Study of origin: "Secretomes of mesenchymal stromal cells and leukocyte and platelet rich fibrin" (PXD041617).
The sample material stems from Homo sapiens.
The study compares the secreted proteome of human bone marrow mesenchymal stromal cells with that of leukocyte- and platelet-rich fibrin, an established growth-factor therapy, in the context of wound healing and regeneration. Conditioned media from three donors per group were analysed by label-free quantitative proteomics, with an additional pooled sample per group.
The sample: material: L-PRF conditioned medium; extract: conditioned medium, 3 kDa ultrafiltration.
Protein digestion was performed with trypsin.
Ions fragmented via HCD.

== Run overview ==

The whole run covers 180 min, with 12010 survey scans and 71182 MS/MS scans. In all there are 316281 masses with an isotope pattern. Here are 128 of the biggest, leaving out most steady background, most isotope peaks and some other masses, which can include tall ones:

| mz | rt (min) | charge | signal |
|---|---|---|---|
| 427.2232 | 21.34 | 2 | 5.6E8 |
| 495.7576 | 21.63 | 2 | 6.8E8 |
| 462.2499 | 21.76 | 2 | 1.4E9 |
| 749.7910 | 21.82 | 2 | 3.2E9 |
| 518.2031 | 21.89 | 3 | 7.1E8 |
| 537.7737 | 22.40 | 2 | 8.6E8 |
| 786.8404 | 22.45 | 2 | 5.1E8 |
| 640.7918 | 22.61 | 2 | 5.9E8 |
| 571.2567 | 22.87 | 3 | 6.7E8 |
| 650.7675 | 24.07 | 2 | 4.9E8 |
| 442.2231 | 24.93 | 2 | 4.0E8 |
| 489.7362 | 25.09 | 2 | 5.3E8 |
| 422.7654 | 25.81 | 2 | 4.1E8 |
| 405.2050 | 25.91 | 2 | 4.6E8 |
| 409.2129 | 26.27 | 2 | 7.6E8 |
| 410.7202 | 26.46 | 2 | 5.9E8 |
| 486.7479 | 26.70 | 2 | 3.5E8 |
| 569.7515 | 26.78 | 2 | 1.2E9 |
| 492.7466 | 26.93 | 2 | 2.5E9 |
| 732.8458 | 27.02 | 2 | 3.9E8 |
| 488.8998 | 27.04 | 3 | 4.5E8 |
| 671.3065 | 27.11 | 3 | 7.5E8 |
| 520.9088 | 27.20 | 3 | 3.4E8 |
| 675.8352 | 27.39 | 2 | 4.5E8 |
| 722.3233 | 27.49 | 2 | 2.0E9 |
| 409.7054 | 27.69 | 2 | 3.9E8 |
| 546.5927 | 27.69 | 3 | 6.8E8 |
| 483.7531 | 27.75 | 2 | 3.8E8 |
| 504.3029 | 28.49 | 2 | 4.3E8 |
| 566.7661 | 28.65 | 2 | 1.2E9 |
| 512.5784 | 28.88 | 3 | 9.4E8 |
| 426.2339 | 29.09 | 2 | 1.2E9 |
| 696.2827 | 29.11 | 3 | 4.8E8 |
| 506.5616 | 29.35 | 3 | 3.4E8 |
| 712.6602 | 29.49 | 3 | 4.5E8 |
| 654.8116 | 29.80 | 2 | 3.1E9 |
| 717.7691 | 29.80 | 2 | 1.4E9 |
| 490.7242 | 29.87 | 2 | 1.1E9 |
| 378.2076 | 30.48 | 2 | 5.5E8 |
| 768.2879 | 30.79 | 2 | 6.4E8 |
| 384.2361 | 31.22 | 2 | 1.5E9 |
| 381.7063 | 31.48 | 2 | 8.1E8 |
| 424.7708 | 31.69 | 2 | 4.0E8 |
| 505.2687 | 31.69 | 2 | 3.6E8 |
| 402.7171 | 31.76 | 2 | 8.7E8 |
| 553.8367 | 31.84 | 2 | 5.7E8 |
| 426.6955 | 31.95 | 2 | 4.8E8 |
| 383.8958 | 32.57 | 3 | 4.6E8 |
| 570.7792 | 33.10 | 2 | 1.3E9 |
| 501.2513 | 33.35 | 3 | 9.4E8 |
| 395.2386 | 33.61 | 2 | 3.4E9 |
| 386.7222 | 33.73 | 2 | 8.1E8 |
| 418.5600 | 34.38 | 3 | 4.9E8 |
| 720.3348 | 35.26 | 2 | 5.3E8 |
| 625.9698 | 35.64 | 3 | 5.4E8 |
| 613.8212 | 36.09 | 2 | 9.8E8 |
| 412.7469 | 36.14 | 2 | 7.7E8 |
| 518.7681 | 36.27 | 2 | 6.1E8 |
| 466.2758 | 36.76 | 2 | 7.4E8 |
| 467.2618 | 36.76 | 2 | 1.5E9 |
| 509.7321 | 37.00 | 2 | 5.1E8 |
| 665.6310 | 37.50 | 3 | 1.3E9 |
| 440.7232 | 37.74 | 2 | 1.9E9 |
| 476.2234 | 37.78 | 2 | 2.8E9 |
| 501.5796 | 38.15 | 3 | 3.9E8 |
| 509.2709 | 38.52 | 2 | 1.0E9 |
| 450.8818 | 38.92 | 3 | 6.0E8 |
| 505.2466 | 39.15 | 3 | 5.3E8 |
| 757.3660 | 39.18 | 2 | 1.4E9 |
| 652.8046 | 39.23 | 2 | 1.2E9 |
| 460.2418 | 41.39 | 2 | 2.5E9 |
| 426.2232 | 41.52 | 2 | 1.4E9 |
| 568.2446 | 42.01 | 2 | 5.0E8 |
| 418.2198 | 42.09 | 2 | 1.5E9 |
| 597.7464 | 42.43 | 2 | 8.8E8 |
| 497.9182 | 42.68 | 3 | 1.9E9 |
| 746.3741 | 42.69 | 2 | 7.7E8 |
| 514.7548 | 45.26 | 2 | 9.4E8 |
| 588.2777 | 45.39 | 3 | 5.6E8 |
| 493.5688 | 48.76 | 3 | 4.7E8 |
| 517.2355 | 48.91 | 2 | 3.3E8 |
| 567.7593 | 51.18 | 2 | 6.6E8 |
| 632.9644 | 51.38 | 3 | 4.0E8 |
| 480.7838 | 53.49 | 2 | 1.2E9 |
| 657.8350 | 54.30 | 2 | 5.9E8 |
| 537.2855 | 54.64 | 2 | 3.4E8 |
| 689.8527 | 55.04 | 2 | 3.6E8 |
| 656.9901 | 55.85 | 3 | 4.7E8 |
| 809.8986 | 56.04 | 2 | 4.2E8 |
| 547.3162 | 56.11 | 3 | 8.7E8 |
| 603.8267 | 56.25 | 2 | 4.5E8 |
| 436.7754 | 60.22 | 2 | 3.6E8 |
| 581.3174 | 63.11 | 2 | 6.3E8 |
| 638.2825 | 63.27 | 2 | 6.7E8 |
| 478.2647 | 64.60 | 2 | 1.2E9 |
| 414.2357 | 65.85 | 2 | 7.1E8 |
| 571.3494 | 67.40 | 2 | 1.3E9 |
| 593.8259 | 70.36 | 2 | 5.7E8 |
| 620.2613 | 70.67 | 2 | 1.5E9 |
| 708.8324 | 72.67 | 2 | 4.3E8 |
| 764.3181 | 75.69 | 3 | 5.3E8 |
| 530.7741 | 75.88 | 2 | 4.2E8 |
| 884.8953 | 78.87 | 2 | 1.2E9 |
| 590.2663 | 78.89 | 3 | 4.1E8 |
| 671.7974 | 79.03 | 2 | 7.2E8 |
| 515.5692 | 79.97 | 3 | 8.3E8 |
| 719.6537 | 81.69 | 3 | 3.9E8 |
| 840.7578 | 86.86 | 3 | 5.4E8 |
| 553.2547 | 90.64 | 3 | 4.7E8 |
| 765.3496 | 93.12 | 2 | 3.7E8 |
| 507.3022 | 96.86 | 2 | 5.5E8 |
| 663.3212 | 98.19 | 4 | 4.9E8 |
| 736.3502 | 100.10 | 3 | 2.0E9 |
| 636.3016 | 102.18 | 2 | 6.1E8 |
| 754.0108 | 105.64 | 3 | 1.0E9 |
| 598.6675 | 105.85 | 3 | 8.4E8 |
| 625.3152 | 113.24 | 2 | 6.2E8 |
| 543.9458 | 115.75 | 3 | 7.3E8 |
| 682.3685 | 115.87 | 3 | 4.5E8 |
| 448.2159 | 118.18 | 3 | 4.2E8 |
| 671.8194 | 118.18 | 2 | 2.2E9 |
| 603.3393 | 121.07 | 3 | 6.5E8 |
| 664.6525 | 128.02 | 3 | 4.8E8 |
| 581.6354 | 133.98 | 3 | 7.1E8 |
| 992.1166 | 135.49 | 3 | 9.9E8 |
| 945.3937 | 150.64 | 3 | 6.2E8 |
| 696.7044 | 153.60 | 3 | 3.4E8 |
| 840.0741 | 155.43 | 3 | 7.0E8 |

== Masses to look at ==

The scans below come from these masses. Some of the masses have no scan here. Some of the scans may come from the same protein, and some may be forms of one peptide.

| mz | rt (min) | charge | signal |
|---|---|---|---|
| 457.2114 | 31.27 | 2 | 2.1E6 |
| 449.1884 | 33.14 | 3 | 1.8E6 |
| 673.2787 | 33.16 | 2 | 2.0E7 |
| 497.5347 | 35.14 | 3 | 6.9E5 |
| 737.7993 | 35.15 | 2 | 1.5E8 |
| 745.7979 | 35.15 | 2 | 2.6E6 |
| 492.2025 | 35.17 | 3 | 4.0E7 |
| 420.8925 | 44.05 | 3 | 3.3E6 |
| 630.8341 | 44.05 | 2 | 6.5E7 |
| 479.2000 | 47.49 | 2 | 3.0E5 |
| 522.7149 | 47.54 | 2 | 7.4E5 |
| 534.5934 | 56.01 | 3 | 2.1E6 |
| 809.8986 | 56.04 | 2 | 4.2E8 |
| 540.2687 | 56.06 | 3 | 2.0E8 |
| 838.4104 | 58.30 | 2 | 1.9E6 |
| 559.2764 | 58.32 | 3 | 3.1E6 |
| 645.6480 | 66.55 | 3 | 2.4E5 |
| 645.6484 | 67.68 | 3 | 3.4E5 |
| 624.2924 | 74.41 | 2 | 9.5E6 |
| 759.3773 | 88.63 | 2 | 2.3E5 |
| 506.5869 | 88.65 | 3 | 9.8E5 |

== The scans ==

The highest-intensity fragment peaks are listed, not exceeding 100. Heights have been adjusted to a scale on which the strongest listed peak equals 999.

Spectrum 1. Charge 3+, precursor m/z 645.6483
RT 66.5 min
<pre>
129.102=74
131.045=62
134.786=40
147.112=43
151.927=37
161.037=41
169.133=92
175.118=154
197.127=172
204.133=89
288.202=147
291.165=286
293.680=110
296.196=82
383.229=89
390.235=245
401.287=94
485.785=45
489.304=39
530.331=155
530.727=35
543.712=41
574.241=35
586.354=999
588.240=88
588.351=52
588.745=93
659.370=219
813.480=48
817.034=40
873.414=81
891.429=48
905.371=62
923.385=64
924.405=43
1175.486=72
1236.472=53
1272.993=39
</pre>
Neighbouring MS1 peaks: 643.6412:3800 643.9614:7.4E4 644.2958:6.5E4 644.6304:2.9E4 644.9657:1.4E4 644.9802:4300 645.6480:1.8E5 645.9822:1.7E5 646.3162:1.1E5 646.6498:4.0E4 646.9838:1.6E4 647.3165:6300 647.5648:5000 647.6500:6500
Interpreted peaks: 147.112 (y1 +K); 204.133 (y2 +G); 291.165 (y3 +S); 390.235 (y4 +V); 489.304 (y5 +V); 586.354 (y6 +P); 293.680 (y6^2); 813.480 (y8 +NI); 129.102 (y1-H2O); 169.133 (internal PV-CO); 197.127 (internal PV); 296.196 (internal PVV); 383.229 (internal PVVS)
Rank 1: C[+57.0215]RTPC[+57.0215]TVSC[+57.0215]NIPVVSGK
Certainty: 99%
From: Fibrinogen beta chain (FGB, P02675)

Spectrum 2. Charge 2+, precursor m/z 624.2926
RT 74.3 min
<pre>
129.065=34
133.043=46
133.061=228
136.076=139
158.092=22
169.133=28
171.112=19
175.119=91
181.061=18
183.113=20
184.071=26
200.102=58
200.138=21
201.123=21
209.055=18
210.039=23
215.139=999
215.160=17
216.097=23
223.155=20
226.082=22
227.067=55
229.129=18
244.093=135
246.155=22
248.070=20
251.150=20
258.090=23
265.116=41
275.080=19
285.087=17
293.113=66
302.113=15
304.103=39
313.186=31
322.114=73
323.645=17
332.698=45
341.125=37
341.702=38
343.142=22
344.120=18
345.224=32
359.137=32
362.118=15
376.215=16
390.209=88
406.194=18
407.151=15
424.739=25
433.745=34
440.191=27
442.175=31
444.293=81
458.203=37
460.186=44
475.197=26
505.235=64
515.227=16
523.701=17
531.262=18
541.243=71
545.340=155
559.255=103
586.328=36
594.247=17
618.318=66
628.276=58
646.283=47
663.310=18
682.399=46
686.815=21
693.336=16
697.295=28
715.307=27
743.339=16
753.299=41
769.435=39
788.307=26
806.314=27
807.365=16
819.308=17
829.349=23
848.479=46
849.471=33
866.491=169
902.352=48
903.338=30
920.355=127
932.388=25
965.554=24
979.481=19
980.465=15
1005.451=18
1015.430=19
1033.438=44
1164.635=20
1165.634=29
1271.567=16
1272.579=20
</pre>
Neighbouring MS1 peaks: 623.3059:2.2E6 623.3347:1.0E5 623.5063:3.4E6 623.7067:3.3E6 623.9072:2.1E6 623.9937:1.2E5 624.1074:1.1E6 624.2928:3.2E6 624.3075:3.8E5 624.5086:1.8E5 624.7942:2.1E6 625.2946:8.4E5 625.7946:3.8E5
Interpreted peaks: 215.139 (y2 +PV); 359.137 (b3 +TPC[+57.0215]); 460.186 (b4 +T); 559.255 (b5 +V); 646.283 (b6 +S); 806.314 (b7 +C[+57.0215]); 920.355 (b8 +N); 1033.438 (b9 +I); 341.125 (b3-H2O); 442.175 (b4-H2O); 541.243 (b5-H2O); 628.276 (b6-H2O); 788.307 (b7-H2O); 902.352 (b8-H2O); 903.338 (b8-NH3); 1015.430 (b9-H2O); 171.112 (a2); 1005.451 (a9); 458.203 (internal PC[+57.0215]TV); 475.197 (internal SC[+57.0215]NI); 133.043 (imm C(cam))
Rank 1: TPC[+57.0215]TVSC[+57.0215]NIPV
Certainty: 99%
From: Fibrinogen beta chain (FGB, P02675)

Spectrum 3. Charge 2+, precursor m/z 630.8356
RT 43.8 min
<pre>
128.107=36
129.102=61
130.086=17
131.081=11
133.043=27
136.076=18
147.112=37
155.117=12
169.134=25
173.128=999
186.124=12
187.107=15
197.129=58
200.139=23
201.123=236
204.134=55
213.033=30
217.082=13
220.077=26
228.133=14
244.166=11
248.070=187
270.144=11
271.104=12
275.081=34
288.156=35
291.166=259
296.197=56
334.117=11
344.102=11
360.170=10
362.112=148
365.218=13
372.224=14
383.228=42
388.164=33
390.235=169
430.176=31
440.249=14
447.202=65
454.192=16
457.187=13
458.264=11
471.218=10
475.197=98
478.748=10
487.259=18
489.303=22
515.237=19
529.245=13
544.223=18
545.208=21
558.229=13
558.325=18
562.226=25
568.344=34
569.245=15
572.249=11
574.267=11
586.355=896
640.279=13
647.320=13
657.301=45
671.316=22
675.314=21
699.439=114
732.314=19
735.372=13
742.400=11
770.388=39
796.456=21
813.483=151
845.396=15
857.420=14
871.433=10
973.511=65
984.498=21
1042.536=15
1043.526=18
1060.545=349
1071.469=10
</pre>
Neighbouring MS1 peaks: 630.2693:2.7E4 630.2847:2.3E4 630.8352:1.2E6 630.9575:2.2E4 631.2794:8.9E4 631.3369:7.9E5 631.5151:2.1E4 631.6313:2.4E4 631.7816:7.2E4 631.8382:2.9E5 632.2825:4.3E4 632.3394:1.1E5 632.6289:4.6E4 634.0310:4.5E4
Against scan 1, the neutral mass is about 674.27 Da lighter. Recurring here: that scan's y1, y2, y3, y4, y5, y6 and y8.
Interpreted peaks: 147.112 (y1 +K); 204.134 (y2 +G); 291.166 (y3 +S); 390.235 (y4 +V); 489.303 (y5 +V); 586.355 (y6 +P); 699.439 (y7 +I); 813.483 (y8 +N); 973.511 (y9 +C[+57.0215]); 487.259 (y9^2); 1060.545 (y10 +S); 201.123 (b2 +TV); 288.156 (b3 +S); 562.226 (b5 +C[+57.0215]N); 675.314 (b6 +I); 871.433 (b8 +PV); 129.102 (y1-H2O); 130.086 (y1-NH3); 186.124 (y2-H2O); 187.107 (y2-NH3); 372.224 (y4-H2O); 568.344 (y6-H2O); 796.456 (y8-NH3); 478.748 (y9-NH3^2); 1042.536 (y10-H2O); 1043.526 (y10-NH3); 270.144 (b3-H2O); 430.176 (b4-H2O); 544.223 (b5-H2O); 545.208 (b5-NH3); 657.301 (b6-H2O); 173.128 (a2); 647.320 (a6); 169.134 (internal PV-CO); 197.129 (internal PV); 200.139 (internal NI-CO); 228.133 (internal NI); 248.070 (internal SC[+57.0215]); 275.081 (internal C[+57.0215]N); 296.197 (internal PVV); 344.102 (internal SC[+57.0215]N-H2O); 362.112 (internal SC[+57.0215]N); 383.228 (internal PVVS); 388.164 (internal C[+57.0215]NI); 440.249 (internal PVVSG); 475.197 (internal SC[+57.0215]NI); 133.043 (imm C(cam))
Rank 1: TVSC[+57.0215]NIPVVSGK
Certainty: 99%
From: Fibrinogen beta chain (FGB, P02675)

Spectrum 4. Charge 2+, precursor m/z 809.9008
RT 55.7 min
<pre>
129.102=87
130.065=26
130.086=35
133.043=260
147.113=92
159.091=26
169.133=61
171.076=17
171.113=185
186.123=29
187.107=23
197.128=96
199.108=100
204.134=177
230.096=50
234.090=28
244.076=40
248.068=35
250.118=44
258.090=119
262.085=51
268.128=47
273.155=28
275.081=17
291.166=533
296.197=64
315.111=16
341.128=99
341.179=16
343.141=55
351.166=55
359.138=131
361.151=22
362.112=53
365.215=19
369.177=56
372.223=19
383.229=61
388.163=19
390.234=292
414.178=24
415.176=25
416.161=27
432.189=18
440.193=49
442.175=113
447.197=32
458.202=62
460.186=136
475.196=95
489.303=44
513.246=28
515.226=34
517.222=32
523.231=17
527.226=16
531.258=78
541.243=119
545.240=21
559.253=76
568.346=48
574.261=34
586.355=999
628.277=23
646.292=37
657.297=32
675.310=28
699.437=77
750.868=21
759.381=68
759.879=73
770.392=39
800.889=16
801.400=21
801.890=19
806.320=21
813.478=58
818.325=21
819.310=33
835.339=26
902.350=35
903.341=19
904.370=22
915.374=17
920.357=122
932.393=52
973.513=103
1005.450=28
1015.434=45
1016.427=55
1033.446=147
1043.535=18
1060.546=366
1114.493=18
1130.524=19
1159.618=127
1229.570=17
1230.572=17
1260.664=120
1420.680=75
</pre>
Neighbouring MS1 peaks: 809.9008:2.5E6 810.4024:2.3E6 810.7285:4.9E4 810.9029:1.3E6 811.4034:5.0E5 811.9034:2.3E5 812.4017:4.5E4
Compared with scan 1, the neutral mass is about 316.14 Da lighter. The peaks in common include that scan's y1, y2, y3, y4, y5, y6 and y8.
Interpreted peaks: 147.113 (y1 +K); 204.134 (y2 +G); 291.166 (y3 +S); 390.234 (y4 +V); 489.303 (y5 +V); 586.355 (y6 +P); 699.437 (y7 +I); 813.478 (y8 +N); 973.513 (y9 +C[+57.0215]); 1060.546 (y10 +S); 1159.618 (y11 +V); 1260.664 (y12 +T); 1420.680 (y13 +C[+57.0215]); 759.381 (y14^2 +P); 199.108 (b2 +TP); 359.138 (b3 +C[+57.0215]); 460.186 (b4 +T); 559.253 (b5 +V); 646.292 (b6 +S); 806.320 (b7 +C[+57.0215]); 920.357 (b8 +N); 1033.446 (b9 +I); 1229.570 (b11 +PV); 129.102 (y1-H2O); 130.086 (y1-NH3); 186.123 (y2-H2O); 187.107 (y2-NH3); 273.155 (y3-H2O); 372.223 (y4-H2O); 568.346 (y6-H2O); 750.868 (y14-NH3^2); 341.128 (b3-H2O); 442.175 (b4-H2O); 541.243 (b5-H2O); 628.277 (b6-H2O); 902.350 (b8-H2O); 903.341 (b8-NH3); 1015.434 (b9-H2O); 1016.427 (b9-NH3); 171.113 (a2); 432.189 (a4); 531.258 (a5); 1005.450 (a9); 800.889 (p-H2O^2); 169.133 (internal PV-CO); 197.128 (internal PV); 230.096 (internal PC[+57.0215]-CO); 234.090 (internal C[+57.0215]T-CO); 244.076 (internal C[+57.0215]T-H2O); 248.068 (internal SC[+57.0215]); 258.090 (internal PC[+57.0215]); 262.085 (internal C[+57.0215]T); 275.081 (internal C[+57.0215]N); 296.197 (internal PVV); 343.141 (internal C[+57.0215]TV-H2O); 361.151 (internal C[+57.0215]TV); 362.112 (internal SC[+57.0215]N); 383.229 (internal PVVS); 388.163 (internal C[+57.0215]NI); 475.196 (internal SC[+57.0215]NI); 545.240 (internal PC[+57.0215]TVS); 133.043 (imm C(cam)); 759.879 (y14^2 M+1); 1230.572 (b11 M+1)
Rank 1: TPC[+57.0215]TVSC[+57.0215]NIPVVSGK
Certainty: 99%
From: Fibrinogen beta chain (FGB, P02675)

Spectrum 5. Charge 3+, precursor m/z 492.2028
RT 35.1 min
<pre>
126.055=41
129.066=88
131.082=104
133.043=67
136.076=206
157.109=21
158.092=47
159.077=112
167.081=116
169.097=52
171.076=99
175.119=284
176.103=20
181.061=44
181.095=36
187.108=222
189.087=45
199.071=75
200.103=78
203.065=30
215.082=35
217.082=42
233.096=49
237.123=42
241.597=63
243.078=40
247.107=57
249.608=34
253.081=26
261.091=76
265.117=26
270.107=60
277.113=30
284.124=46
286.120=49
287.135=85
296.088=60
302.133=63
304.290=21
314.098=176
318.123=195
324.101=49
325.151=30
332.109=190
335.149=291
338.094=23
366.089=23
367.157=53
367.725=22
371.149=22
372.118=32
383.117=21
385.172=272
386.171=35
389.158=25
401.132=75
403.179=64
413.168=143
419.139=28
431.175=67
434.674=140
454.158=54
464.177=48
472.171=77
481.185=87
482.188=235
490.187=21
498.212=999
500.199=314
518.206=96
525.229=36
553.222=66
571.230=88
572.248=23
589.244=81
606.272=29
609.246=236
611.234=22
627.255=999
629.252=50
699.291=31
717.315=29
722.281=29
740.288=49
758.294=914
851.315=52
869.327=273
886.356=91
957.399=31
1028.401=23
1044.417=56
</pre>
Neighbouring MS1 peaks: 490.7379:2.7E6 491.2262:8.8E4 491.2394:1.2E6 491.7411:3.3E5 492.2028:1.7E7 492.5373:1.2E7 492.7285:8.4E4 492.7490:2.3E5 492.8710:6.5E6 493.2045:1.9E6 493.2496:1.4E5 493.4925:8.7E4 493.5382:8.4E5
Interpreted peaks: 175.119 (y1 +R); 335.149 (y2 +C[+57.0215]); 498.212 (y3 +Y); 249.608 (y3^2); 627.255 (y4 +E); 758.294 (y5 +M); 886.356 (y6 +Q); 957.399 (y7 +A); 1044.417 (y8 +S); 572.248 (y9^2 +V); 217.082 (b2 +ES); 332.109 (b3 +D); 431.175 (b4 +V); 518.206 (b5 +S); 589.244 (b6 +A); 157.109 (y1-H2O); 158.092 (y1-NH3); 318.123 (y2-NH3); 481.185 (y3-NH3); 609.246 (y4-H2O); 740.288 (y5-H2O); 869.327 (y6-NH3); 434.674 (y6-H2O^2); 199.071 (b2-H2O); 314.098 (b3-H2O); 413.168 (b4-H2O); 500.199 (b5-H2O); 571.230 (b6-H2O); 699.291 (b7-H2O); 189.087 (a2); 403.179 (a4); 131.082 (internal SA-CO); 159.077 (internal SA); 169.097 (internal VS-H2O); 187.108 (internal VS); 200.103 (internal AQ); 203.065 (internal SD); 233.096 (internal ME-CO); 243.078 (internal ME-H2O); 261.091 (internal ME); 284.124 (internal SDV-H2O); 287.135 (internal SAQ); 302.133 (internal SDV); 324.101 (internal YC[+57.0215]); 133.043 (imm C(cam)); 136.076 (imm Y)
Rank 1: ESDVSAQMEYC[+57.0215]R
Certainty: 99%
From: Fibrinogen beta chain (FGB, P02675)

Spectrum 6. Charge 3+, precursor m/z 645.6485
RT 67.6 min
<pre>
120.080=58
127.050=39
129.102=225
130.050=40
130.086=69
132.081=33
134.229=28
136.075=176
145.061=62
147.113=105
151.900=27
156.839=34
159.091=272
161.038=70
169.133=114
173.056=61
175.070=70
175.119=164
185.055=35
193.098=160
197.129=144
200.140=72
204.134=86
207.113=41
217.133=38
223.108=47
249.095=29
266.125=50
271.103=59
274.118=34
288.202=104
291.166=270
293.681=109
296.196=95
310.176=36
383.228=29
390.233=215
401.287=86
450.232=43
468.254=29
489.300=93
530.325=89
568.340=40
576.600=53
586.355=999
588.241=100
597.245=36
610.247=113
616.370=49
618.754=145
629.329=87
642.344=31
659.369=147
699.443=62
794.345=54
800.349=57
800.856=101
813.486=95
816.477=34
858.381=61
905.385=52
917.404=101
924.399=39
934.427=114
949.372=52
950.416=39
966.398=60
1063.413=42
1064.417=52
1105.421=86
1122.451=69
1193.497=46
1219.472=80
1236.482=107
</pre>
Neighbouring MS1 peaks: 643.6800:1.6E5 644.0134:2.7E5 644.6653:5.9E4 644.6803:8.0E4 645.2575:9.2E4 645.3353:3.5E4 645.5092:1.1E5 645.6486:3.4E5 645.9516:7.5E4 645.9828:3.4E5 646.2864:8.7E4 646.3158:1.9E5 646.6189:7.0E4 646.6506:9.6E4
The same precursor as scan 1. Shared peaks include scan 1's y1, y2, y3, y4, y5, y6, y6^2 and y8.
Interpreted peaks: 147.113 (y1 +K); 204.134 (y2 +G); 291.166 (y3 +S); 390.233 (y4 +V); 489.300 (y5 +V); 586.355 (y6 +P); 293.681 (y6^2); 699.443 (y7 +I); 813.486 (y8 +N); 1122.451 (b9); 1236.482 (b10 +N); 618.754 (b10^2); 129.102 (y1-H2O); 130.086 (y1-NH3); 568.340 (y6-H2O); 1105.421 (b9-NH3); 1219.472 (b10-NH3); 127.050 (internal SG-H2O); 145.061 (internal SG); 169.133 (internal PV-CO); 197.129 (internal PV); 296.196 (internal PVV); 383.228 (internal PVVS)
Rank 1: C[+57.0215]RTPC[+57.0215]TVSC[+57.0215]NIPVVSGK
Certainty: 99%
From: Fibrinogen beta chain (FGB, P02675)

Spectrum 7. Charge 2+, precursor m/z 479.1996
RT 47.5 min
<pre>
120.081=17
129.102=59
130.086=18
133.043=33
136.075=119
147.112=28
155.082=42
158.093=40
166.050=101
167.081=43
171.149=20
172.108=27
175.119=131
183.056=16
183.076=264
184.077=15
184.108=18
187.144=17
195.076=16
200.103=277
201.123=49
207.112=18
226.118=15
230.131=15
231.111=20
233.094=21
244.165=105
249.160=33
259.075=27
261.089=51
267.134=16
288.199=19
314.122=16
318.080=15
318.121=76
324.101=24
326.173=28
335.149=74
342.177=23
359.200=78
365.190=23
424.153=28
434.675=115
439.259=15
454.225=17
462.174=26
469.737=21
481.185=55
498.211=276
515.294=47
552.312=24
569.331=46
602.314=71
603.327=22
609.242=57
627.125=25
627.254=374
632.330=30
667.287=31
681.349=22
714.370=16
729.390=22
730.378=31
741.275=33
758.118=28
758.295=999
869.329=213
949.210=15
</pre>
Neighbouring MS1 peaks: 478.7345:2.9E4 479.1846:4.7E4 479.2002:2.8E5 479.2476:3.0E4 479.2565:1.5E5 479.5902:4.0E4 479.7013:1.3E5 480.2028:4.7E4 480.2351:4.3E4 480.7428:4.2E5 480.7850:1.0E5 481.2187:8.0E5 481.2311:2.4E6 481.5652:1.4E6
Against scan 5, this peptide measures about 517.20 Da lighter. The peaks in common include scan 5's y1, y2, y3, y4 and y5.
Interpreted peaks: 175.119 (y1 +R); 335.149 (y2 +C[+57.0215]); 498.211 (y3 +Y); 627.254 (y4 +E); 758.295 (y5 +M); 200.103 (b2 +AQ); 158.093 (y1-NH3); 318.121 (y2-NH3); 481.185 (y3-NH3); 609.242 (y4-H2O); 741.275 (y5-NH3); 869.329 (y6-NH3); 434.675 (y6-H2O^2); 183.076 (b2-NH3); 172.108 (a2); 233.094 (internal ME-CO); 261.089 (internal ME); 324.101 (internal YC[+57.0215]); 424.153 (internal MEY); 133.043 (imm C(cam)); 136.075 (imm Y); 184.077 (b2-NH3 M+1)
Rank 1: AQMEYC[+57.0215]R
Certainty: 99%
From: Fibrinogen beta chain (FGB, P02675)

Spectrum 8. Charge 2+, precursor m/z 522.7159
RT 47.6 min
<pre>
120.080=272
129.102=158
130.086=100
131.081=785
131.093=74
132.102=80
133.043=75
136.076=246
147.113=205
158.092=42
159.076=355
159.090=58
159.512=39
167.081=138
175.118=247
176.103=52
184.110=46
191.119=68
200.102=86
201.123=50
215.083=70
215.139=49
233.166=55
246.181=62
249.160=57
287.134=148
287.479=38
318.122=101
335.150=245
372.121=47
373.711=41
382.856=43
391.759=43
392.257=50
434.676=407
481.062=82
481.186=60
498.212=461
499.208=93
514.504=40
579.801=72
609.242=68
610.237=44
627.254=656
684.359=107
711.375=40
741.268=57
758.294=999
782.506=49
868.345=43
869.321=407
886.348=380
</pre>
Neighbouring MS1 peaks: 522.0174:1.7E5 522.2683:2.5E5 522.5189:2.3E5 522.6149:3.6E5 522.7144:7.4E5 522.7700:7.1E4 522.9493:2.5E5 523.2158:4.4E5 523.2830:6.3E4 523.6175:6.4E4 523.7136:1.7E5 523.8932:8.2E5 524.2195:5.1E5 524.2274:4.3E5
Relative to scan 7, this peptide measures about 87.03 Da heavier. Shared peaks include that scan's y1, y2, y3, y4 and y5. Moved by the same mass: scan 7's b2 to 287.134 (b3 here).
Interpreted peaks: 175.118 (y1 +R); 335.150 (y2 +C[+57.0215]); 498.212 (y3 +Y); 627.254 (y4 +E); 758.294 (y5 +M); 886.348 (y6 +Q); 159.076 (b2 +SA); 287.134 (b3 +Q); 158.092 (y1-NH3); 318.122 (y2-NH3); 481.186 (y3-NH3); 609.242 (y4-H2O); 741.268 (y5-NH3); 868.345 (y6-H2O); 869.321 (y6-NH3); 434.676 (y6-H2O^2); 131.081 (a2); 200.102 (internal AQ); 133.043 (imm C(cam)); 136.076 (imm Y)
Rank 1: SAQMEYC[+57.0215]R
Certainty: 99%
From: Fibrinogen beta chain (FGB, P02675)

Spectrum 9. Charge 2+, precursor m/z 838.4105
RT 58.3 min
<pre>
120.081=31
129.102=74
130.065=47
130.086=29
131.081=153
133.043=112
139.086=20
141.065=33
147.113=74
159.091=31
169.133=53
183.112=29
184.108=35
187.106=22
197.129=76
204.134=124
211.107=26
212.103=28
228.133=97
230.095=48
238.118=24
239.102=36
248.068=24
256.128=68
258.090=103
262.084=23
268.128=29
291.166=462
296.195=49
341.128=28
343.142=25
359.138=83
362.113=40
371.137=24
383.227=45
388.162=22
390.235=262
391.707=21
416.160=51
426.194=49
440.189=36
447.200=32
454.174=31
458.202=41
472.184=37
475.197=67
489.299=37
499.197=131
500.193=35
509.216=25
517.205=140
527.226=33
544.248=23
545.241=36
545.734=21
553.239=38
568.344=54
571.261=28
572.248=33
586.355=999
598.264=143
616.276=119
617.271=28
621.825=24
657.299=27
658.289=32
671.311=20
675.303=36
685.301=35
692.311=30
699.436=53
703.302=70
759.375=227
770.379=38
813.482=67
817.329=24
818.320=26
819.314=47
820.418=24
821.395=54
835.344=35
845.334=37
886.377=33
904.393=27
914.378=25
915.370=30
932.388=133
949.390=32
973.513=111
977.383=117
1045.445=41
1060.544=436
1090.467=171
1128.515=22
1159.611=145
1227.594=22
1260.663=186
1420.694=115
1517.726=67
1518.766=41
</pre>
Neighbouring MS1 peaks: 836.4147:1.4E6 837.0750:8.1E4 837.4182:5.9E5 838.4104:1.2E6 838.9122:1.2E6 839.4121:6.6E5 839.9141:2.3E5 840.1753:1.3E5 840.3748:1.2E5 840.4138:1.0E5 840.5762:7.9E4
Against scan 4, this peptide measures about 57.02 Da heavier. The peaks in common include that scan's y7, y8, y9, y10, y11, y12, y13 and y14^2. Moved by the same mass: scan 4's b2 to 256.128, b3 to 416.160, b4 to 517.205, b5 to 616.276, b6 to 703.302.
Interpreted peaks: 147.113 (y1 +K); 204.134 (y2 +G); 291.166 (y3 +S); 390.235 (y4 +V); 489.299 (y5 +V); 586.355 (y6 +P); 699.436 (y7 +I); 813.482 (y8 +N); 973.513 (y9 +C[+57.0215]); 1060.544 (y10 +S); 1159.611 (y11 +V); 1260.663 (y12 +T); 1420.694 (y13 +C[+57.0215]); 759.375 (y14^2 +P); 256.128 (b2 +[+57.0215]-TP); 416.160 (b3 +C[+57.0215]); 517.205 (b4 +T); 616.276 (b5 +V); 703.302 (b6 +S); 977.383 (b8 +C[+57.0215]N); 1090.467 (b9 +I); 129.102 (y1-H2O); 130.086 (y1-NH3); 187.106 (y2-NH3); 568.344 (y6-H2O); 621.825 (y12-H2O^2); 238.118 (b2-H2O); 499.197 (b4-H2O); 598.264 (b5-H2O); 685.301 (b6-H2O); 845.334 (b7-H2O); 131.081 (a1); 228.133 (a2); 388.162 (a3); 949.390 (a8); 169.133 (internal PV-CO); 197.129 (internal PV); 230.095 (internal PC[+57.0215]-CO); 248.068 (internal SC[+57.0215]); 258.090 (internal PC[+57.0215]); 262.084 (internal C[+57.0215]T); 296.195 (internal PVV); 341.128 (internal PC[+57.0215]T-H2O); 359.138 (internal PC[+57.0215]T); 362.113 (internal SC[+57.0215]N); 383.227 (internal PVVS); 475.197 (internal SC[+57.0215]NI); 545.241 (internal PC[+57.0215]TVS); 133.043 (imm C(cam))
Rank 1: [+57.0215]-TPC[+57.0215]TVSC[+57.0215]NIPVVSGK
Certainty: 85%
From: Fibrinogen beta chain (FGB, P02675)

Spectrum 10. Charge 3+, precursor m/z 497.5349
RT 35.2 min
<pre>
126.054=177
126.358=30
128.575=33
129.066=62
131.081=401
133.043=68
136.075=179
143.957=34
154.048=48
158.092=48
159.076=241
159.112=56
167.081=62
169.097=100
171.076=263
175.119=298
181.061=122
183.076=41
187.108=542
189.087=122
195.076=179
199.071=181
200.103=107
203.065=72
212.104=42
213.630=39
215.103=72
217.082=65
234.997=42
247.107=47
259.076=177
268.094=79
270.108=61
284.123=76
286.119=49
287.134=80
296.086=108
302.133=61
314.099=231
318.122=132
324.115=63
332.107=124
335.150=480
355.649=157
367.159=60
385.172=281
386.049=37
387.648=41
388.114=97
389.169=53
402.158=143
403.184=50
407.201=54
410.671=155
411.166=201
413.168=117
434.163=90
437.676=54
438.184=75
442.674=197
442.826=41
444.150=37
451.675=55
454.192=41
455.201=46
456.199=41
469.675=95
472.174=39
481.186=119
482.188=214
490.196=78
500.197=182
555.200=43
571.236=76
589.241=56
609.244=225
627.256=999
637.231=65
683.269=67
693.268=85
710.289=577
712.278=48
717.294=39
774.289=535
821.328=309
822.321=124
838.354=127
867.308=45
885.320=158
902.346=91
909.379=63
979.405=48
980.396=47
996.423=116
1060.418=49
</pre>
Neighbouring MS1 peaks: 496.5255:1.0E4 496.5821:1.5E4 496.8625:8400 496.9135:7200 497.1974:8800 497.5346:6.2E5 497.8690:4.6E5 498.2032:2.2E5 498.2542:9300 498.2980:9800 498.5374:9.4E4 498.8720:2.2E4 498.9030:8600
Against scan 5, the neutral mass is about 16.00 Da heavier. Shared peaks include that scan's b2, b3, b6, y1, y2 and y4. Moved by the same mass: that scan's y5 to 774.289, y6 to 902.346, y8 to 1060.418.
Interpreted peaks: 175.119 (y1 +R); 335.150 (y2 +C[+57.0215]); 627.256 (y4 +EY); 774.289 (y5 +M[+15.9949]); 387.648 (y5^2); 902.346 (y6 +Q); 451.675 (y6^2); 1060.418 (y8 +SA); 217.082 (b2 +ES); 332.107 (b3 +D); 589.241 (b6 +VSA); 717.294 (b7 +Q); 158.092 (y1-NH3); 318.122 (y2-NH3); 481.186 (y3-NH3); 609.244 (y4-H2O); 710.289 (y5-CH4SO); 355.649 (y5-CH4SO^2); 838.354 (y6-CH4SO); 885.320 (y6-NH3); 442.674 (y6-H2O^2); 909.379 (y7-CH4SO); 996.423 (y8-CH4SO); 199.071 (b2-H2O); 314.099 (b3-H2O); 413.168 (b4-H2O); 500.197 (b5-H2O); 571.236 (b6-H2O); 189.087 (a2); 284.123 (internal SDV-H2O); 287.134 (internal SAQ); 302.133 (internal SDV); 133.043 (imm C(cam)); 136.075 (imm Y)
Rank 1: ESDVSAQM[+15.9949]EYC[+57.0215]R
Certainty: 99%
From: Fibrinogen beta chain (FGB, P02675)

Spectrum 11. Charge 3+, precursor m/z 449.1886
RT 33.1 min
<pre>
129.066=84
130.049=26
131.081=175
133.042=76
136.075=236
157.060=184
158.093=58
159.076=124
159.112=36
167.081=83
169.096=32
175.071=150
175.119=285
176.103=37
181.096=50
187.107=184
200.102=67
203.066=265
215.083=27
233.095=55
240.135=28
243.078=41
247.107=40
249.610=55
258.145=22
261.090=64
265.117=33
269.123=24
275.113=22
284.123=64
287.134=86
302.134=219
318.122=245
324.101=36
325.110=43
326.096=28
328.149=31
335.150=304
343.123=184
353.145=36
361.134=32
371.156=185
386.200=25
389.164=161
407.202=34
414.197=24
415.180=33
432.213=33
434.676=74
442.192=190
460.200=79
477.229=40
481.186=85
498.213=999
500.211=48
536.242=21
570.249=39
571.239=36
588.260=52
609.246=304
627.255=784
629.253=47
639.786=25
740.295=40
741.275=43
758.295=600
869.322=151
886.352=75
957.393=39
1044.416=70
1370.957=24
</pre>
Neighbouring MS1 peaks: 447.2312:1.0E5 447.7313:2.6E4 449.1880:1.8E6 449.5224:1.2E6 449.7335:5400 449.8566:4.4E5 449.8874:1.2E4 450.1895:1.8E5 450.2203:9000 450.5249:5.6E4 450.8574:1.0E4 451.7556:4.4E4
Against scan 5, this peptide measures about 129.04 Da lighter. Shared peaks include scan 5's y2, y3, y3^2, y4, y5, y6, y7 and y8. Moved by the same mass: scan 5's b3 to 203.066 (b2 here), b4 to 302.134 (b3 here), b5 to 389.164 (b4 here), b6 to 460.200 (b5 here).
Interpreted peaks: 175.119 (y1 +R); 335.150 (y2 +C[+57.0215]); 498.213 (y3 +Y); 249.610 (y3^2); 627.255 (y4 +E); 758.295 (y5 +M); 886.352 (y6 +Q); 957.393 (y7 +A); 1044.416 (y8 +S); 203.066 (b2 +SD); 302.134 (b3 +V); 389.164 (b4 +S); 460.200 (b5 +A); 588.260 (b6 +Q); 158.093 (y1-NH3); 318.122 (y2-NH3); 481.186 (y3-NH3); 609.246 (y4-H2O); 741.275 (y5-NH3); 869.322 (y6-NH3); 434.676 (y6-H2O^2); 284.123 (b3-H2O); 371.156 (b4-H2O); 442.192 (b5-H2O); 570.249 (b6-H2O); 571.239 (b6-NH3); 175.071 (a2); 131.081 (internal SA-CO); 159.076 (internal SA); 159.112 (internal VS-CO); 169.096 (internal VS-H2O); 187.107 (internal VS); 200.102 (internal AQ); 233.095 (internal ME-CO); 240.135 (internal VSA-H2O); 243.078 (internal ME-H2O); 258.145 (internal VSA); 261.090 (internal ME); 269.123 (internal SAQ-H2O); 287.134 (internal SAQ); 324.101 (internal YC[+57.0215]); 133.042 (imm C(cam)); 136.075 (imm Y)
Rank 1: SDVSAQMEYC[+57.0215]R
Certainty: 99%
From: Fibrinogen beta chain (FGB, P02675)

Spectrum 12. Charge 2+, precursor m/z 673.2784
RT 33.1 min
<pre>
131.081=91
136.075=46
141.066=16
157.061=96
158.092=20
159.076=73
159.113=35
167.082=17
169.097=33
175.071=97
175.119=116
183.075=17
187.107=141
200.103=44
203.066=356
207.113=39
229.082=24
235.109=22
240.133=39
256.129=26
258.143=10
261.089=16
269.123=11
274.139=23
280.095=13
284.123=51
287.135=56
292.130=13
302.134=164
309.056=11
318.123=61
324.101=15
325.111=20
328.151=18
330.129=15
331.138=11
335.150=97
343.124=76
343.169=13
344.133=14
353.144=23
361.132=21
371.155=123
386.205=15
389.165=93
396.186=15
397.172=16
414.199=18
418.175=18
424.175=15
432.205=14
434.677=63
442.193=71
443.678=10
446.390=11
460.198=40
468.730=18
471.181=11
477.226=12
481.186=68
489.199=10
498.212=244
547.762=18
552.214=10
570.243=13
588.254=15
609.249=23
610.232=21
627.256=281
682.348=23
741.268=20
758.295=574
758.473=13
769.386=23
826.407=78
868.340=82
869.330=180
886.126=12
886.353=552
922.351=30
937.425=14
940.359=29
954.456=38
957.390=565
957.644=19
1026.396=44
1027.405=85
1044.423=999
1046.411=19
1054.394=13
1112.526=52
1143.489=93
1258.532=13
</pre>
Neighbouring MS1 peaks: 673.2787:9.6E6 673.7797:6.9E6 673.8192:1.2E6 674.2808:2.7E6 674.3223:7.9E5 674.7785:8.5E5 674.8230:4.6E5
The same neutral mass as scan 11, in a different charge state and at about the same time. The peaks in common include scan 11's y1, y2, y3, y4, y5, y6, y7 and y8.
Interpreted peaks: 175.119 (y1 +R); 335.150 (y2 +C[+57.0215]); 498.212 (y3 +Y); 627.256 (y4 +E); 758.295 (y5 +M); 886.353 (y6 +Q); 443.678 (y6^2); 957.390 (y7 +A); 1044.423 (y8 +S); 1143.489 (y9 +V); 203.066 (b2 +SD); 302.134 (b3 +V); 389.165 (b4 +S); 158.092 (y1-NH3); 318.123 (y2-NH3); 481.186 (y3-NH3); 609.249 (y4-H2O); 610.232 (y4-NH3); 741.268 (y5-NH3); 868.340 (y6-H2O); 869.330 (y6-NH3); 434.677 (y6-H2O^2); 940.359 (y7-NH3); 1027.405 (y8-NH3); 284.123 (b3-H2O); 371.155 (b4-H2O); 442.193 (b5-H2O); 175.071 (a2); 274.139 (a3); 131.081 (internal SA-CO); 141.066 (internal SA-H2O); 159.076 (internal SA); 159.113 (internal VS-CO); 169.097 (internal VS-H2O); 187.107 (internal VS); 200.103 (internal AQ); 240.133 (internal VSA-H2O); 258.143 (internal VSA); 261.089 (internal ME); 269.123 (internal SAQ-H2O); 287.135 (internal SAQ); 324.101 (internal YC[+57.0215]); 386.205 (internal VSAQ); 418.175 (internal SAQM); 552.214 (internal QMEY); 136.075 (imm Y)
Rank 1: SDVSAQMEYC[+57.0215]R
Certainty: 99%
From: Fibrinogen beta chain (FGB, P02675)

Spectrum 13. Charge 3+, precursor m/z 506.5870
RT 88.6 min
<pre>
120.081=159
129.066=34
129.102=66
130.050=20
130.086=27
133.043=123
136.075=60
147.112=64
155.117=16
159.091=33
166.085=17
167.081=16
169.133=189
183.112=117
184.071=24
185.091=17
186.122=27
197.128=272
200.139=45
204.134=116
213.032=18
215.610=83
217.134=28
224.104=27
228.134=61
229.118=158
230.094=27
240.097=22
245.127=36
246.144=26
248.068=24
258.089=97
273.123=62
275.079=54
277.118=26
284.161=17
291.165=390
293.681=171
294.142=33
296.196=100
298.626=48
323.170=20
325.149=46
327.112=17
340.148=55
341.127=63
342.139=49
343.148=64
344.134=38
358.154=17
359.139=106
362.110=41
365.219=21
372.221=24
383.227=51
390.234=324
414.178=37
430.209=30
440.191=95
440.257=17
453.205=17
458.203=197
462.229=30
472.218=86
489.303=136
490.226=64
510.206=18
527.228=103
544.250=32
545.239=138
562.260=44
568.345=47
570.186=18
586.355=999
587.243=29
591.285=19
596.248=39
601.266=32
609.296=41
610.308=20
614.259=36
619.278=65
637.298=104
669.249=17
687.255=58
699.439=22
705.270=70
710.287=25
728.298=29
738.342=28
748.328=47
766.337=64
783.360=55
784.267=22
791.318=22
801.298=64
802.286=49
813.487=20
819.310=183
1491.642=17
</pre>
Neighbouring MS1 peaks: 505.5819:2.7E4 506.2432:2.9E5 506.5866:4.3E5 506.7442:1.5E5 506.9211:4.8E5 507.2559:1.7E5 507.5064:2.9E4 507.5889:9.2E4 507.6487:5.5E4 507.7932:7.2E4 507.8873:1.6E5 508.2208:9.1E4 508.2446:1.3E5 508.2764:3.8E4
Relative to scan 4, this peptide measures about 101.05 Da lighter. Recurring here: that scan's y1, y2, y3, y4, y5, y6, y7 and y8. Moved by the same mass: scan 4's b3 to 258.089 (b2 here), b4 to 359.139 (b3 here), b5 to 458.203 (b4 here), b6 to 545.239 (b5 here), b7 to 705.270 (b6 here).
Interpreted peaks: 147.112 (y1 +K); 204.134 (y2 +G); 291.165 (y3 +S); 390.234 (y4 +V); 489.303 (y5 +V); 586.355 (y6 +P); 293.681 (y6^2); 699.439 (y7 +I); 813.487 (y8 +N); 258.089 (b2 +PC[+57.0215]); 359.139 (b3 +T); 458.203 (b4 +V); 545.239 (b5 +S); 705.270 (b6 +C[+57.0215]); 819.310 (b7 +N); 129.102 (y1-H2O); 130.086 (y1-NH3); 186.122 (y2-H2O); 372.221 (y4-H2O); 568.345 (y6-H2O); 341.127 (b3-H2O); 440.191 (b4-H2O); 527.228 (b5-H2O); 687.255 (b6-H2O); 801.298 (b7-H2O); 802.286 (b7-NH3); 230.094 (a2); 430.209 (a4); 791.318 (a7); 169.133 (internal PV-CO); 197.128 (internal PV); 200.139 (internal NI-CO); 228.134 (internal NI); 248.068 (internal SC[+57.0215]); 275.079 (internal C[+57.0215]N); 296.196 (internal PVV); 362.110 (internal SC[+57.0215]N); 383.227 (internal PVVS); 133.043 (imm C(cam))
Rank 1: PC[+57.0215]TVSC[+57.0215]NIPVVSGK
Certainty: 99%
From: Fibrinogen beta chain (FGB, P02675)

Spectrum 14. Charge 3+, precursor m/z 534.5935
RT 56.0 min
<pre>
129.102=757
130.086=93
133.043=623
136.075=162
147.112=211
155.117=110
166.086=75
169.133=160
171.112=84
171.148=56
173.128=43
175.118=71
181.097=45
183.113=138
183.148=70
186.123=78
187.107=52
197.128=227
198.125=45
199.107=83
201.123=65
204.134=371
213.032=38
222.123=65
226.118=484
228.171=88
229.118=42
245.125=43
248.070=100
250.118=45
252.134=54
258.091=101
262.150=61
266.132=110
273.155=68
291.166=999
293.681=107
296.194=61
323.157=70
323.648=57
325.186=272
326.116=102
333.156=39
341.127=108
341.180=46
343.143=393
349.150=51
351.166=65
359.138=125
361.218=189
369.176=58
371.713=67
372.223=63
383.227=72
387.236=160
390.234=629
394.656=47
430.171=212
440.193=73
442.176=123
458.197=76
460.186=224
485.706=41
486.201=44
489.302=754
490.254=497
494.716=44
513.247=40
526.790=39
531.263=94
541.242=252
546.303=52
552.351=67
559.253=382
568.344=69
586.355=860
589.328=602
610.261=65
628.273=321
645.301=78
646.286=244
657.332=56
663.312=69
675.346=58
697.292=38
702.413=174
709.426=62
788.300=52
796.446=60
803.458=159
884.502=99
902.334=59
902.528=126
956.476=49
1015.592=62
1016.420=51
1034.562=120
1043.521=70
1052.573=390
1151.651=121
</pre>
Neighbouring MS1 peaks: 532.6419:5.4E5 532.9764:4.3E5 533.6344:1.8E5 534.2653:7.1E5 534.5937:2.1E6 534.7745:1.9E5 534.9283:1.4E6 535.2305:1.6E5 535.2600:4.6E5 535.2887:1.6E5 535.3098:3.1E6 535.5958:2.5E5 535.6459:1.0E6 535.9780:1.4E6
Compared with scan 4, this peptide measures about 17.03 Da lighter. Recurring here: scan 4's b5, b6, y1, y2, y3, y4, y5 and y6. Shifted by that mass: that scan's b9 to 1016.420, y10 to 1043.521.
Interpreted peaks: 147.112 (y1 +K); 204.134 (y2 +G); 291.166 (y3 +S); 390.234 (y4 +V); 489.302 (y5 +V); 586.355 (y6 +P); 293.681 (y6^2); 1043.521 (y10); 199.107 (b2 +TP); 359.138 (b3 +C[+57.0215]); 460.186 (b4 +T); 559.253 (b5 +V); 646.286 (b6 +S); 1016.420 (b9 +C[+57.0215]N[-17.0265]I); 129.102 (y1-H2O); 130.086 (y1-NH3); 186.123 (y2-H2O); 187.107 (y2-NH3); 273.155 (y3-H2O); 372.223 (y4-H2O); 568.344 (y6-H2O); 181.097 (b2-H2O); 341.127 (b3-H2O); 442.176 (b4-H2O); 541.242 (b5-H2O); 628.273 (b6-H2O); 788.300 (b7-H2O); 171.112 (a2); 531.263 (a5); 169.133 (internal PV-CO); 173.128 (internal TV-CO); 183.113 (internal TV-H2O); 197.128 (internal PV); 201.123 (internal TV); 248.070 (internal SC[+57.0215]); 258.091 (internal PC[+57.0215]); 296.194 (internal PVV); 383.227 (internal PVVS); 133.043 (imm C(cam))
Rank 1: TPC[+57.0215]TVSC[+57.0215]N[-17.0265]IPVVSGK
Certainty: 70%
From: Fibrinogen beta chain (FGB, P02675), if the peptide is right

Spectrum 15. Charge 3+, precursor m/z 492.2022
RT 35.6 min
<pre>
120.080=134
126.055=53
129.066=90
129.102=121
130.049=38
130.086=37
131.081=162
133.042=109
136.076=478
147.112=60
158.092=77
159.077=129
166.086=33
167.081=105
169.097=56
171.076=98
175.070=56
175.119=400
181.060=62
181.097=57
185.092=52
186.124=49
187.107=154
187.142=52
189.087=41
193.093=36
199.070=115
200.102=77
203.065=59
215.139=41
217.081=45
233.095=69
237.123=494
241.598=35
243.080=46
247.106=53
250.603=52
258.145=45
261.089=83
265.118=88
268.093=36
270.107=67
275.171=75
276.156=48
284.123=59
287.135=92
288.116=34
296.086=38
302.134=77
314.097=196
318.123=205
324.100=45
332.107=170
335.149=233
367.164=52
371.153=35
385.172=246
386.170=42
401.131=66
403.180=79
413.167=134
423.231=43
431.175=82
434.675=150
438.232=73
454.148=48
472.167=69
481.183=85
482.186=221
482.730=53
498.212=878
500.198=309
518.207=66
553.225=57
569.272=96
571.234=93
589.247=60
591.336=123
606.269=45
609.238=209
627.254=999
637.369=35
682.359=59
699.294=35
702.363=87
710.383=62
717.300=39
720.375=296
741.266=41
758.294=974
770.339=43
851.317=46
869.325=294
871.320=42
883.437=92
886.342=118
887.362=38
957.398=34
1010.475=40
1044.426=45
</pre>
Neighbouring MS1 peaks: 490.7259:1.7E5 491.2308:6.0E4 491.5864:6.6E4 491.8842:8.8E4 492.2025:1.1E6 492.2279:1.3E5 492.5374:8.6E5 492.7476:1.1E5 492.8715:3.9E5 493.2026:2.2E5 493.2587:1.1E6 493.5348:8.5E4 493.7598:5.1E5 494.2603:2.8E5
The same precursor as scan 5. Shared peaks include scan 5's y1, y2, y3, y4, y5, y6, y7 and y8.
Interpreted peaks: 175.119 (y1 +R); 335.149 (y2 +C[+57.0215]); 498.212 (y3 +Y); 627.254 (y4 +E); 758.294 (y5 +M); 886.342 (y6 +Q); 957.398 (y7 +A); 1044.426 (y8 +S); 217.081 (b2 +ES); 332.107 (b3 +D); 431.175 (b4 +V); 518.207 (b5 +S); 589.247 (b6 +A); 717.300 (b7 +Q); 158.092 (y1-NH3); 318.123 (y2-NH3); 481.183 (y3-NH3); 609.238 (y4-H2O); 741.266 (y5-NH3); 869.325 (y6-NH3); 434.675 (y6-H2O^2); 199.070 (b2-H2O); 314.097 (b3-H2O); 413.167 (b4-H2O); 500.198 (b5-H2O); 571.234 (b6-H2O); 699.294 (b7-H2O); 189.087 (a2); 403.180 (a4); 131.081 (internal SA-CO); 159.077 (internal SA); 169.097 (internal VS-H2O); 175.070 (internal SD-CO); 187.107 (internal VS); 200.102 (internal AQ); 203.065 (internal SD); 233.095 (internal ME-CO); 243.080 (internal ME-H2O); 258.145 (internal VSA); 261.089 (internal ME); 284.123 (internal SDV-H2O); 287.135 (internal SAQ); 302.134 (internal SDV); 324.100 (internal YC[+57.0215]); 133.042 (imm C(cam)); 136.076 (imm Y)
Rank 1: ESDVSAQMEYC[+57.0215]R
Certainty: 99%
From: Fibrinogen beta chain (FGB, P02675)

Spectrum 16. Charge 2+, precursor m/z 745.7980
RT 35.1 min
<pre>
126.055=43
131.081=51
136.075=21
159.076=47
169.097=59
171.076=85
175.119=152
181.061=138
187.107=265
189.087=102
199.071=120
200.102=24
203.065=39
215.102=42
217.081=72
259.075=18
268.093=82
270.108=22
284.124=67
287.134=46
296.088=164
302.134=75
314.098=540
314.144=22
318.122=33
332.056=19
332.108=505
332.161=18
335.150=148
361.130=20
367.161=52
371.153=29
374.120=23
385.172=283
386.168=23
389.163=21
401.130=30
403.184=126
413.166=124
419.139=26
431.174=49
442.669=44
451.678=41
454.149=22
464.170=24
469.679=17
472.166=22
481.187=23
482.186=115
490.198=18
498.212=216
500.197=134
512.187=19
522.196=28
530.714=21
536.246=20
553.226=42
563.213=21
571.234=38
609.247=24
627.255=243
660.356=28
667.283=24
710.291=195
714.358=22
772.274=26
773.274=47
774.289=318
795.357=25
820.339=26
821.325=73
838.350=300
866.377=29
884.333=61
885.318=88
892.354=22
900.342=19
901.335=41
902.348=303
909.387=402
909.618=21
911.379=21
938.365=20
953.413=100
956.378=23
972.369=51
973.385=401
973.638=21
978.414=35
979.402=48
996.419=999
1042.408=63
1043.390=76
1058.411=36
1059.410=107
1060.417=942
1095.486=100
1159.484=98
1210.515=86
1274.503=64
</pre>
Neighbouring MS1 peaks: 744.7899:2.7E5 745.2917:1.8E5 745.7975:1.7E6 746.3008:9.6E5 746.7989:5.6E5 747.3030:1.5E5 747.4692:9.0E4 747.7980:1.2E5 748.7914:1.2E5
The same neutral mass as scan 10, in a different charge state and at about the same time. The peaks in common include scan 10's b3, y1, y2, y4, y5, y6, y6^2 and y8.
Interpreted peaks: 175.119 (y1 +R); 335.150 (y2 +C[+57.0215]); 498.212 (y3 +Y); 627.255 (y4 +E); 774.289 (y5 +M[+15.9949]); 902.348 (y6 +Q); 451.678 (y6^2); 973.385 (y7 +A); 1060.417 (y8 +S); 530.714 (y8^2); 1159.484 (y9 +V); 1274.503 (y10 +D); 217.081 (b2 +ES); 332.108 (b3 +D); 431.174 (b4 +V); 318.122 (y2-NH3); 481.187 (y3-NH3); 609.247 (y4-H2O); 710.291 (y5-CH4SO); 838.350 (y6-CH4SO); 884.333 (y6-H2O); 885.318 (y6-NH3); 442.669 (y6-H2O^2); 909.387 (y7-CH4SO); 996.419 (y8-CH4SO); 1042.408 (y8-H2O); 1043.390 (y8-NH3); 522.196 (y8-NH3^2); 1095.486 (y9-CH4SO); 1210.515 (y10-CH4SO); 199.071 (b2-H2O); 314.098 (b3-H2O); 413.166 (b4-H2O); 500.197 (b5-H2O); 571.234 (b6-H2O); 189.087 (a2); 403.184 (a4); 131.081 (internal SA-CO); 159.076 (internal SA); 169.097 (internal VS-H2O); 187.107 (internal VS); 200.102 (internal AQ); 203.065 (internal SD); 215.102 (internal DV); 284.124 (internal SDV-H2O); 287.134 (internal SAQ); 302.134 (internal SDV); 389.163 (internal SDVS); 136.075 (imm Y)
Rank 1: ESDVSAQM[+15.9949]EYC[+57.0215]R
Certainty: 99%
From: Fibrinogen beta chain (FGB, P02675)

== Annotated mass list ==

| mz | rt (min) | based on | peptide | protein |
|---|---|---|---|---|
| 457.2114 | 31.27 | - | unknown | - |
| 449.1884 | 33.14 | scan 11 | SDVSAQMEYC[+57.0215]R | FGB |
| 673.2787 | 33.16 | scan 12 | SDVSAQMEYC[+57.0215]R | FGB |
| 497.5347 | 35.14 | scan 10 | ESDVSAQM[+15.9949]EYC[+57.0215]R | FGB |
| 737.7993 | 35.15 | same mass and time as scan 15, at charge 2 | ESDVSAQMEYC[+57.0215]R | FGB |
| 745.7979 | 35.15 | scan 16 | ESDVSAQM[+15.9949]EYC[+57.0215]R | FGB |
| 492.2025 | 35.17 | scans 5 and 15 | ESDVSAQMEYC[+57.0215]R | FGB |
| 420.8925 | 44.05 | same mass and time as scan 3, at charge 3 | TVSC[+57.0215]NIPVVSGK | FGB |
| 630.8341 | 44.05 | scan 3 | TVSC[+57.0215]NIPVVSGK | FGB |
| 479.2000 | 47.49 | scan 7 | AQMEYC[+57.0215]R | FGB |
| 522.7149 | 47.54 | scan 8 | SAQMEYC[+57.0215]R | FGB |
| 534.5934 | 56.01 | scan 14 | TPC[+57.0215]TVSC[+57.0215]N[-17.0265]IPVVSGK (uncertain) | FGB, if the peptide is right |
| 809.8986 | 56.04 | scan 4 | TPC[+57.0215]TVSC[+57.0215]NIPVVSGK | FGB |
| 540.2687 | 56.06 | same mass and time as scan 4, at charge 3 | TPC[+57.0215]TVSC[+57.0215]NIPVVSGK | FGB |
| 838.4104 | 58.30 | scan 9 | [+57.0215]-TPC[+57.0215]TVSC[+57.0215]NIPVVSGK | FGB |
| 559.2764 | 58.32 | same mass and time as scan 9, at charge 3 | [+57.0215]-TPC[+57.0215]TVSC[+57.0215]NIPVVSGK | FGB |
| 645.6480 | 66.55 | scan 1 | C[+57.0215]RTPC[+57.0215]TVSC[+57.0215]NIPVVSGK | FGB |
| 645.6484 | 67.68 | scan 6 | C[+57.0215]RTPC[+57.0215]TVSC[+57.0215]NIPVVSGK | FGB |
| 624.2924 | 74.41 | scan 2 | TPC[+57.0215]TVSC[+57.0215]NIPV | FGB |
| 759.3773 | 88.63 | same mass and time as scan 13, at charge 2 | PC[+57.0215]TVSC[+57.0215]NIPVVSGK | FGB |
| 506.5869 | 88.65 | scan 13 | PC[+57.0215]TVSC[+57.0215]NIPVVSGK | FGB |

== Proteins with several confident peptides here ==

- Scans 1, 2, 3, 4, 5, 6, 7, 8, 9, 10, 11, 12, 13, 15 and 16: 9 peptides of Fibrinogen beta chain (FGB, P02675). These scans cover residues 213-239 of its 491 residues. Scan 14 may belong here too.